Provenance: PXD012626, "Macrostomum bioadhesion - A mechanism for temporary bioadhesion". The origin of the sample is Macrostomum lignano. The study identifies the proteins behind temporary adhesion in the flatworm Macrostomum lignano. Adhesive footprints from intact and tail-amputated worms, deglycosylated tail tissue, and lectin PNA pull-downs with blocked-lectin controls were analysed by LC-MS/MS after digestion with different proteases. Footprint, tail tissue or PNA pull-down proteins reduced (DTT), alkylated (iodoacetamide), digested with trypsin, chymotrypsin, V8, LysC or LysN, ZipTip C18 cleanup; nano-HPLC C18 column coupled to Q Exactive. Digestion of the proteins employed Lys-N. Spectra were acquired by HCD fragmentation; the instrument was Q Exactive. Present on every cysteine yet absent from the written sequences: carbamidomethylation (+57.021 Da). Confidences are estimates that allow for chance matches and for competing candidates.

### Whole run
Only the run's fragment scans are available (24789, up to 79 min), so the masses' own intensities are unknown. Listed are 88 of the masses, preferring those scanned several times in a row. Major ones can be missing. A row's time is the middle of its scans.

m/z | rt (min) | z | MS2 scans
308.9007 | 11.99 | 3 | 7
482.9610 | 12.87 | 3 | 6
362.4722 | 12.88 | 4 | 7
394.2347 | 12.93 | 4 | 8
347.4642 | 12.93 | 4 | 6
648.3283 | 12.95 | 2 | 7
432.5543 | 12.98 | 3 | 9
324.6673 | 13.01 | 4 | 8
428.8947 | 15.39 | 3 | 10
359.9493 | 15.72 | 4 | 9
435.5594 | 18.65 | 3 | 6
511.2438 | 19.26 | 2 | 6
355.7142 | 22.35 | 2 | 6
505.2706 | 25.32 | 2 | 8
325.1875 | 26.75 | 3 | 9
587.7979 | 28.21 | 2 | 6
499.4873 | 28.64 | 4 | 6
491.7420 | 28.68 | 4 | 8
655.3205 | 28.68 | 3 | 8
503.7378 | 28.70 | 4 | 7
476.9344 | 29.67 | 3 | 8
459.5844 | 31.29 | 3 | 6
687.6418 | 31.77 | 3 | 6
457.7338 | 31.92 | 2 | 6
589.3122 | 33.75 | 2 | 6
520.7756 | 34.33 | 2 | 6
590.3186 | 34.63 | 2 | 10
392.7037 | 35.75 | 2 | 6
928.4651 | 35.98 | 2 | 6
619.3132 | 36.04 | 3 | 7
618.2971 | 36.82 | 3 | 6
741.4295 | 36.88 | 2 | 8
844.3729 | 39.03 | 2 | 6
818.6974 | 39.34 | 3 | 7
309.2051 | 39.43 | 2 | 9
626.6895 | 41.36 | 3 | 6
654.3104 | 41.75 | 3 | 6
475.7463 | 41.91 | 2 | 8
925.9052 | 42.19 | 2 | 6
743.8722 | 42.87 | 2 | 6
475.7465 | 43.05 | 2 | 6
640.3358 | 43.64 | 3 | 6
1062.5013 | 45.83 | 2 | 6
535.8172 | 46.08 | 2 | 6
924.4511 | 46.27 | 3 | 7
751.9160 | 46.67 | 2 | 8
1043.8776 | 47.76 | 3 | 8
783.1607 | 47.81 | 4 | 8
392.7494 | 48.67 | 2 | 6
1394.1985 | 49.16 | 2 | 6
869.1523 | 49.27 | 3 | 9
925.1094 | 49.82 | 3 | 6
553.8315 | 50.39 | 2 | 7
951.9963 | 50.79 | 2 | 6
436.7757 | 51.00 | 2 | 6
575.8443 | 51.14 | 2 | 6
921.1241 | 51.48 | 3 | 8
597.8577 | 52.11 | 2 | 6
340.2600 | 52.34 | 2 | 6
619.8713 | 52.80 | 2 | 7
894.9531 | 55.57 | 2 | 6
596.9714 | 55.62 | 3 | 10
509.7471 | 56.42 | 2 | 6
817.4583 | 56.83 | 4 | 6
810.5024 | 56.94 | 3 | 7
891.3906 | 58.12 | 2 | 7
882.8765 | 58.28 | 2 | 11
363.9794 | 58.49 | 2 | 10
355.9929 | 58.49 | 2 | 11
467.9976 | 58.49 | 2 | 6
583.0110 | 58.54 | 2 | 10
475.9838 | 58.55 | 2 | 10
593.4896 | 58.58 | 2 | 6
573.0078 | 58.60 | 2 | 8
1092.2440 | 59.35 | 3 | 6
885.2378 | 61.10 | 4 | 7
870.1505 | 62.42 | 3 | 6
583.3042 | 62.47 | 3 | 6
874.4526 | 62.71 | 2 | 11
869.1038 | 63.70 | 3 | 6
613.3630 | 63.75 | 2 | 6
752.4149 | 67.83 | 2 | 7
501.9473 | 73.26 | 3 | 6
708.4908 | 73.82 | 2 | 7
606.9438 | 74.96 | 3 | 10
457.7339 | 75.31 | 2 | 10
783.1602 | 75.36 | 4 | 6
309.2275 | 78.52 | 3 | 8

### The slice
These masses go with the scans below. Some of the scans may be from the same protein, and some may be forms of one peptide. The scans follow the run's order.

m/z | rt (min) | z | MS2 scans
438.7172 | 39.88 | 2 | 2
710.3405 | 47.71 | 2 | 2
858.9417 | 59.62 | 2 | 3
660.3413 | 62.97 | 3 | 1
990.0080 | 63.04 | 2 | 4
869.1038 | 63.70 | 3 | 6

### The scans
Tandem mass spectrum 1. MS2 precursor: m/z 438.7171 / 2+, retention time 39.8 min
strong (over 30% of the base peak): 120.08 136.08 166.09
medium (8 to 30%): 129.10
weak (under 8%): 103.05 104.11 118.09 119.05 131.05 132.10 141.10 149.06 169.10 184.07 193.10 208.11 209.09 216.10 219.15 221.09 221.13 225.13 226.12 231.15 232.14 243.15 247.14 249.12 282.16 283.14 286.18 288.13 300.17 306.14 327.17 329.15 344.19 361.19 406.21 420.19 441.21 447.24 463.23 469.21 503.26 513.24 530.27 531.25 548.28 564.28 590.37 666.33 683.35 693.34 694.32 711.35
Leading candidate: KNTFGYF
Assignment confidence: 95%
Fragment matches: 120.08 (Imm-F); 136.08 (Imm-Y); 166.09 (y1); 193.10 (GY-CO internal); 216.10 (NT internal); 221.09 (GY internal); 221.13 (TF-CO internal); 225.13 (b2-H2O); 226.12 (b2-NH3); 243.15 (b2); 249.12 (TF internal); 288.13 (TFG-H2O internal); 306.14 (TFG internal); 327.17 (b3-NH3); 329.15 (y2); 344.19 (b3); 420.19 (NTFG internal); 469.21 (TFGY internal); 530.27 (b5-H2O); 531.25 (b5-NH3); 548.28 (b5); 683.35 (a6); 693.34 (b6-H2O); 694.32 (b6-NH3); 711.35 (b6)

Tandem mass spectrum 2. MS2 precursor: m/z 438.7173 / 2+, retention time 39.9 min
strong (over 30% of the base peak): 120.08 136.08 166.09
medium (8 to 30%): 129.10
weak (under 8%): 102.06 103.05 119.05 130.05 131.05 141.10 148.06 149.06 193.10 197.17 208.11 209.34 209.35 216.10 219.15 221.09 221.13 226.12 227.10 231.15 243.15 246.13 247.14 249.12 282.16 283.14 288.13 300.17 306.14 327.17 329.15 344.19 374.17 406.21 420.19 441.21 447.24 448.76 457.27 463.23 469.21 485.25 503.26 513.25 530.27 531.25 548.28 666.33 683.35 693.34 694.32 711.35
Same precursor as scan 1 and at about the same time. Recurring here: that scan's b2, b3, b5, b6, y1 and y2.
Leading candidate: KNTFGYF
Assignment confidence: 95%
Fragment matches: 120.08 (Imm-F); 136.08 (Imm-Y); 166.09 (y1); 193.10 (GY-CO internal); 216.10 (NT internal); 221.09 (GY internal); 221.13 (TF-CO internal); 226.12 (b2-NH3); 243.15 (b2); 249.12 (TF internal); 288.13 (TFG-H2O internal); 306.14 (TFG internal); 327.17 (b3-NH3); 329.15 (y2); 344.19 (b3); 420.19 (NTFG internal); 469.21 (TFGY internal); 530.27 (b5-H2O); 531.25 (b5-NH3); 548.28 (b5); 683.35 (a6); 693.34 (b6-H2O); 694.32 (b6-NH3); 711.35 (b6)

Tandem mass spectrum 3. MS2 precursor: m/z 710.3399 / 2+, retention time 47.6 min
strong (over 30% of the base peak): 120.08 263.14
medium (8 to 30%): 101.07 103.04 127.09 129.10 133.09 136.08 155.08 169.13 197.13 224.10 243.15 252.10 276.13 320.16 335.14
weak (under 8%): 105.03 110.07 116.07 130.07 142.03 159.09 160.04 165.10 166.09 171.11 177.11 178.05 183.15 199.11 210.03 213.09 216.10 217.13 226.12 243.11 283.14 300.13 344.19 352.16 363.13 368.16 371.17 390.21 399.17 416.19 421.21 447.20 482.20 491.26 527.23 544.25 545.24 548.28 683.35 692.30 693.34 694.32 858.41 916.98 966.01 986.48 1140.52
Against scan 2, the neutral mass is about 543.25 Da heavier. Recurring here: that scan's b2, b3, b5 and y1.
Leading candidate: KNTFGYFQNGPF
Assignment confidence: 99%
Fragment matches: 101.07 (Imm-Q); 120.08 (Imm-F); 127.09 (GP-CO internal); 136.08 (Imm-Y); 155.08 (GP internal); 166.09 (y1); 216.10 (NT internal); 226.12 (b2-NH3); 243.11 (QN internal); 243.15 (b2); 263.14 (y2); 276.13 (FQ internal); 300.13 (QNG internal); 320.16 (y3); 344.19 (b3); 368.16 (FGY internal); 416.19 (y4-H2O); 447.20 (FQNG internal); 491.26 (b4); 545.24 (y5-NH3); 548.28 (b5); 692.30 (y6-NH3); 693.34 (b6-H2O); 694.32 (b6-NH3); 858.41 (b7); 986.48 (b8); 1140.52 (b10-NH3)

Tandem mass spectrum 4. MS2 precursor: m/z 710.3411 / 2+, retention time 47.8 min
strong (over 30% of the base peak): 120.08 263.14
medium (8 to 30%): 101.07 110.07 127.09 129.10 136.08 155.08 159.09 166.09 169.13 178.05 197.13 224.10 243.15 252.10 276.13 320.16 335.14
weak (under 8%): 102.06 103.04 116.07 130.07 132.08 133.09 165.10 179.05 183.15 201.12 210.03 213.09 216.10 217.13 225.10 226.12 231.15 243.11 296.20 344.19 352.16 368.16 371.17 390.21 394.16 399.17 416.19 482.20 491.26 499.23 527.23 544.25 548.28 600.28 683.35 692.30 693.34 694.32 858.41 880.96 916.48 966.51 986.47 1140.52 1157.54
The same precursor as scan 3 and at about the same time. Shared peaks include that scan's b3, b4, b5, b7, b8, y1, y2 and y3.
Leading candidate: KNTFGYFQNGPF
Assignment confidence: 99%
Fragment matches: 101.07 (Imm-Q); 120.08 (Imm-F); 127.09 (GP-CO internal); 136.08 (Imm-Y); 155.08 (GP internal); 166.09 (y1); 216.10 (NT internal); 226.12 (b2-NH3); 243.11 (QN internal); 243.15 (b2); 263.14 (y2); 276.13 (FQ internal); 320.16 (y3); 344.19 (b3); 368.16 (FGY internal); 416.19 (y4-H2O); 491.26 (b4); 548.28 (b5); 692.30 (y6-NH3); 693.34 (b6-H2O); 694.32 (b6-NH3); 858.41 (b7); 986.47 (b8); 1140.52 (b10-NH3); 1157.54 (b10)

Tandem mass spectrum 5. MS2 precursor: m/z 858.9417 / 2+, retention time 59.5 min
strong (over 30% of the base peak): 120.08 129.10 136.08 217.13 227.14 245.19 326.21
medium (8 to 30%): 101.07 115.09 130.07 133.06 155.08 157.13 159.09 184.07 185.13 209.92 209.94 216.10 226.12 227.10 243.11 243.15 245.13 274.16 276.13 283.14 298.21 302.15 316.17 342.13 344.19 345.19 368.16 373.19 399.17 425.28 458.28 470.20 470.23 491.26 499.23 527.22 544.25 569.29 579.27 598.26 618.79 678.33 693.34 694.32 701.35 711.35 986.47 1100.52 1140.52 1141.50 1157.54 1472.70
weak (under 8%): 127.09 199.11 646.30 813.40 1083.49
Against scan 4, the neutral mass is about 297.20 Da heavier. Shared peaks include that scan's b2, b3, b4, b8 and b10.
Leading candidate: KNTFGYFQNGPFAIL
Assignment confidence: 99%
Fragment matches: 101.07 (Imm-Q); 120.08 (Imm-F); 136.08 (Imm-Y); 226.12 (b2-NH3); 243.15 (b2); 245.19 (y2); 298.21 (y3-H2O); 302.15 (GPF internal); 316.17 (PFA internal); 344.19 (b3); 368.16 (FGY internal); 373.19 (GPFA internal); 491.26 (b4); 579.27 (b10++); 618.79 (b11-H2O++); 693.34 (b6-H2O); 694.32 (b6-NH3); 711.35 (b6); 986.47 (b8); 1083.49 (b9-NH3); 1100.52 (b9); 1140.52 (b10-NH3); 1157.54 (b10); 1472.70 (b13)

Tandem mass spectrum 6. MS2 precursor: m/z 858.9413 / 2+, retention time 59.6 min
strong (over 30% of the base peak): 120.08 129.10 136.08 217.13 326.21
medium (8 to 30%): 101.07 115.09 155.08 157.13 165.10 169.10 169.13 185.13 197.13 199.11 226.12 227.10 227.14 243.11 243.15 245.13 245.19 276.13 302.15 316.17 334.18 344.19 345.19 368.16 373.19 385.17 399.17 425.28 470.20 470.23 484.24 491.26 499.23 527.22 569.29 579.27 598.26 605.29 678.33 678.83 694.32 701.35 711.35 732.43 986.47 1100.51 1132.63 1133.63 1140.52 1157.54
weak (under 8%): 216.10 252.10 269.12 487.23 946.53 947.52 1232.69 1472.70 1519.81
Same precursor as scan 5 and at about the same time. The peaks in common include scan 5's b4, b6, b8, b9, b10, b10++, b13 and y2.
Leading candidate: KNTFGYFQNGPFAIL
Assignment confidence: 99%
Fragment matches: 101.07 (Imm-Q); 120.08 (Imm-F); 136.08 (Imm-Y); 226.12 (b2-NH3); 243.15 (b2); 245.19 (y2); 269.12 (NGP internal); 302.15 (GPF internal); 316.17 (PFA internal); 344.19 (b3); 368.16 (FGY internal); 373.19 (GPFA internal); 491.26 (b4); 579.27 (b10++); 694.32 (b6-NH3); 711.35 (b6); 986.47 (b8); 1100.51 (b9); 1140.52 (b10-NH3); 1157.54 (b10); 1472.70 (b13)

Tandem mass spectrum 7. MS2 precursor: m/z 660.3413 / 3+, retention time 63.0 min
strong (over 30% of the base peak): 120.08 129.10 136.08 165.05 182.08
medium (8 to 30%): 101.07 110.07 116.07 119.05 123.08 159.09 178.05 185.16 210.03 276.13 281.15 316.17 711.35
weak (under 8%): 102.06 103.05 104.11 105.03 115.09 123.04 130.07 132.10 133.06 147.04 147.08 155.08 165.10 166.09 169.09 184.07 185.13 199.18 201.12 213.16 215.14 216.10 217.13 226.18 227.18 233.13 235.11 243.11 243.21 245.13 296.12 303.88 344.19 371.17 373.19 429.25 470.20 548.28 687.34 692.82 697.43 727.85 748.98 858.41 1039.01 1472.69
Relative to scan 5, the neutral mass is about 262.13 Da heavier. Recurring here: that scan's b3, b6 and b13.
Leading candidate: KNTFGYFQNGPFAILVY
Assignment confidence: 90%
Fragment matches: 101.07 (Imm-Q); 120.08 (Imm-F); 136.08 (Imm-Y); 155.08 (GP internal); 182.08 (y1); 185.13 (AI internal); 185.16 (LV-CO internal); 199.18 (IL-CO internal); 213.16 (LV internal); 216.10 (NT internal); 217.13 (PF-CO internal); 227.18 (IL internal); 243.11 (QN internal); 245.13 (PF internal); 276.13 (FQ internal); 281.15 (y2); 316.17 (PFA internal); 344.19 (b3); 373.19 (GPFA internal); 429.25 (PFAI internal); 548.28 (b5); 692.82 (b12-NH3++); 711.35 (b6); 727.85 (b13-H2O++); 858.41 (b7); 1472.69 (b13)

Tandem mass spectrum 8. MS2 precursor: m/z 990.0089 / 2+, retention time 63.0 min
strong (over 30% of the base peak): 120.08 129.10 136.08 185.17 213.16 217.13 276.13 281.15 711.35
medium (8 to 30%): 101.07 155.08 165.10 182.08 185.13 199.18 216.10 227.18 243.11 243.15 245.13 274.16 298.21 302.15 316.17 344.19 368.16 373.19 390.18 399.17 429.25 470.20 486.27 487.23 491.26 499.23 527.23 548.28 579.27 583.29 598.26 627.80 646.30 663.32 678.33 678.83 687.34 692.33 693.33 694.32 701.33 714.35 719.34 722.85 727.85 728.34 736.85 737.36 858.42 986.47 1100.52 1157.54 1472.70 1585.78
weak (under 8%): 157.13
The same neutral mass as scan 7, in a different charge state and at about the same time. Shared peaks include that scan's b3, b5, b6, b7, b13, y1 and y2.
Leading candidate: KNTFGYFQNGPFAILVY
Assignment confidence: 99%
Fragment matches: 101.07 (Imm-Q); 120.08 (Imm-F); 136.08 (Imm-Y); 155.08 (GP internal); 157.13 (AI-CO internal); 182.08 (y1); 185.13 (AI internal); 185.17 (LV-CO internal); 199.18 (IL-CO internal); 213.16 (LV internal); 216.10 (NT internal); 217.13 (PF-CO internal); 227.18 (IL internal); 243.11 (QN internal); 243.15 (b2); 245.13 (PF internal); 276.13 (FQ internal); 281.15 (y2); 298.21 (AIL internal); 302.15 (GPF internal); 316.17 (PFA internal); 344.19 (b3); 368.16 (FGY internal); 373.19 (GPFA internal); 390.18 (FQN internal); 429.25 (PFAI internal); 491.26 (b4); 548.28 (b5); 579.27 (b10++); 627.80 (b11++); 692.33 (b12-H2O++); 693.33 (b6-H2O); 694.32 (b6-NH3); 701.33 (b12++); 711.35 (b6); 727.85 (b13-H2O++); 728.34 (b13-NH3++); 736.85 (b13++); 737.36 (b13++ isotope); 858.42 (b7); 986.47 (b8); 1100.52 (b9); 1157.54 (b10); 1472.70 (b13); 1585.78 (b14)

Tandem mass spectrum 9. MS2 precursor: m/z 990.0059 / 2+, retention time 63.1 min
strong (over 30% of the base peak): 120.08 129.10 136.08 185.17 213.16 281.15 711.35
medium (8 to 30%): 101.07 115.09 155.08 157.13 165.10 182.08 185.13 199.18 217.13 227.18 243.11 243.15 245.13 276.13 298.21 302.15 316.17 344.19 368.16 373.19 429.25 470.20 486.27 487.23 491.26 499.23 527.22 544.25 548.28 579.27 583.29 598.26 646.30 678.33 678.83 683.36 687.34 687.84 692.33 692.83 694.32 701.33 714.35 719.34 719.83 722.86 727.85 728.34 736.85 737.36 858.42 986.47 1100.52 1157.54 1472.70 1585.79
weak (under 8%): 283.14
The same neutral mass as scan 7, at another charge and at about the same time. Shared peaks include that scan's b3, b5, b6, b7, b13, y1 and y2.
Leading candidate: KNTFGYFQNGPFAILVY
Assignment confidence: 99%
Fragment matches: 101.07 (Imm-Q); 120.08 (Imm-F); 136.08 (Imm-Y); 155.08 (GP internal); 157.13 (AI-CO internal); 182.08 (y1); 185.13 (AI internal); 185.17 (LV-CO internal); 199.18 (IL-CO internal); 213.16 (LV internal); 217.13 (PF-CO internal); 227.18 (IL internal); 243.11 (QN internal); 243.15 (b2); 245.13 (PF internal); 276.13 (FQ internal); 281.15 (y2); 298.21 (AIL internal); 302.15 (GPF internal); 316.17 (PFA internal); 344.19 (b3); 368.16 (FGY internal); 373.19 (GPFA internal); 429.25 (PFAI internal); 491.26 (b4); 548.28 (b5); 579.27 (b10++); 683.36 (a6); 692.33 (b12-H2O++); 692.83 (b12-NH3++); 694.32 (b6-NH3); 701.33 (b12++); 711.35 (b6); 727.85 (b13-H2O++); 728.34 (b13-NH3++); 736.85 (b13++); 737.36 (b13++ isotope); 858.42 (b7); 986.47 (b8); 1100.52 (b9); 1157.54 (b10); 1472.70 (b13); 1585.79 (b14)

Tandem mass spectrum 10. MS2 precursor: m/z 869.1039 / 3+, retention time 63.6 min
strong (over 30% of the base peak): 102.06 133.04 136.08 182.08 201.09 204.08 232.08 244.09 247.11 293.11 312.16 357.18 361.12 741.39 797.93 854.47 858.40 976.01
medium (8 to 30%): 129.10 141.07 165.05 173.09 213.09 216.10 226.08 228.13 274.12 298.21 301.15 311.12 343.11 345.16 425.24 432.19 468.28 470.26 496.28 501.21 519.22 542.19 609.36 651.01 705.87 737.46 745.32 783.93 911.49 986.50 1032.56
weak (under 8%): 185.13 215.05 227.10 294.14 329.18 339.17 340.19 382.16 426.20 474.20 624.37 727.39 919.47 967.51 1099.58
Leading candidate: KGDMSPELKPDVLALINEICAEY
Assignment confidence: 99%
Fragment matches: 102.06 (Imm-E); 133.04 (Imm-C(cam)); 136.08 (Imm-Y); 173.09 (AE-CO internal); 182.08 (y1); 185.13 (LA internal); 201.09 (AE internal); 204.08 (CA-CO internal); 213.09 (PD internal); 216.10 (NE-CO internal); 226.08 (NE-H2O internal); 227.10 (PE internal); 228.13 (IN internal); 232.08 (CA internal); 244.09 (NE internal); 274.12 (IC internal); 293.11 (y2-H2O); 298.21 (LAL internal); 301.15 (b3); 311.12 (y2); 312.16 (PDV internal); 339.17 (INE-H2O internal); 340.19 (PEL internal); 343.11 (CAE-H2O internal); 345.16 (ICA internal); 357.18 (INE internal); 361.12 (CAE internal); 382.16 (y3); 425.24 (PDVL internal); 432.19 (b4); 468.28 (PELK internal); 470.26 (LINE internal); 474.20 (EICA internal); 496.28 (PDVLA internal); 501.21 (b5-H2O); 519.22 (b5); 542.19 (y4); 609.36 (PDVLAL internal); 705.87 (b13++); 741.39 (b14++); 745.32 (b7); 797.93 (b15++); 854.47 (b16++); 858.40 (b8); 911.49 (b17++); 967.51 (b18-NH3++); 976.01 (b18++); 986.50 (b9); 1032.56 (b19++)

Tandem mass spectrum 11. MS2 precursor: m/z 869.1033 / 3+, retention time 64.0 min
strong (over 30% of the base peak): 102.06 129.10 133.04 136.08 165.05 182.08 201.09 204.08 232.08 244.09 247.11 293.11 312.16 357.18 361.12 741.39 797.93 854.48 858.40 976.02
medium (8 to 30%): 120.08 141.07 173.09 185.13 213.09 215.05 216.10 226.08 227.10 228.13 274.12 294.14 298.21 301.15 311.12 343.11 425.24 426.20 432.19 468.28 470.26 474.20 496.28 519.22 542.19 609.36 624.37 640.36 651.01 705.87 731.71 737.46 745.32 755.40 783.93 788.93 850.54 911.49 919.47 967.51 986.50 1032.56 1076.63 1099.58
The same precursor as scan 10 and at about the same time. Shared peaks include scan 10's b15++, b16++, b17++, b18++, b19++, y1, y2 and y4.
Leading candidate: KGDMSPELKPDVLALINEICAEY
Assignment confidence: 99%
Fragment matches: 102.06 (Imm-E); 133.04 (Imm-C(cam)); 136.08 (Imm-Y); 173.09 (AE-CO internal); 182.08 (y1); 185.13 (LA internal); 201.09 (AE internal); 204.08 (CA-CO internal); 213.09 (PD internal); 216.10 (NE-CO internal); 226.08 (NE-H2O internal); 227.10 (PE internal); 228.13 (IN internal); 232.08 (CA internal); 244.09 (NE internal); 274.12 (IC internal); 293.11 (y2-H2O); 298.21 (LAL internal); 301.15 (b3); 311.12 (y2); 312.16 (PDV internal); 343.11 (CAE-H2O internal); 357.18 (INE internal); 361.12 (CAE internal); 425.24 (PDVL internal); 432.19 (b4); 468.28 (PELK internal); 470.26 (LINE internal); 474.20 (EICA internal); 496.28 (PDVLA internal); 519.22 (b5); 542.19 (y4); 609.36 (PDVLAL internal); 705.87 (b13++); 741.39 (b14++); 745.32 (b7); 788.93 (b15-H2O++); 797.93 (b15++); 854.48 (b16++); 858.40 (b8); 911.49 (b17++); 967.51 (b18-NH3++); 976.02 (b18++); 986.50 (b9); 1032.56 (b19++)

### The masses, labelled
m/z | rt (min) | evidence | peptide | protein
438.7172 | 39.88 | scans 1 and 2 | KNTFGYF | a variant or close relative of Dynein light chain (A0A267GS77)
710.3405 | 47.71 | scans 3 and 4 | KNTFGYFQNGPF | a variant or close relative of Dynein light chain (A0A267GS77)
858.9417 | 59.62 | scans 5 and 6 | KNTFGYFQNGPFAIL | a variant or close relative of Dynein light chain (A0A267GS77)
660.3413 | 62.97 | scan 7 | KNTFGYFQNGPFAILVY | a variant or close relative of Dynein light chain (A0A267GS77)
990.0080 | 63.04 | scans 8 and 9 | KNTFGYFQNGPFAILVY | a variant or close relative of Dynein light chain (A0A267GS77)
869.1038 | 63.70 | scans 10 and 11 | KGDMSPELKPDVLALINEICAEY | Dynein light chain (A0A267GS77)

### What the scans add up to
- Scans 1, 2, 3, 4, 5, 6, 7, 8, 9, 10 and 11: 5 peptides of Dynein light chain (BOX15_Mlig021901g2, A0A267GS77) or of its close relatives.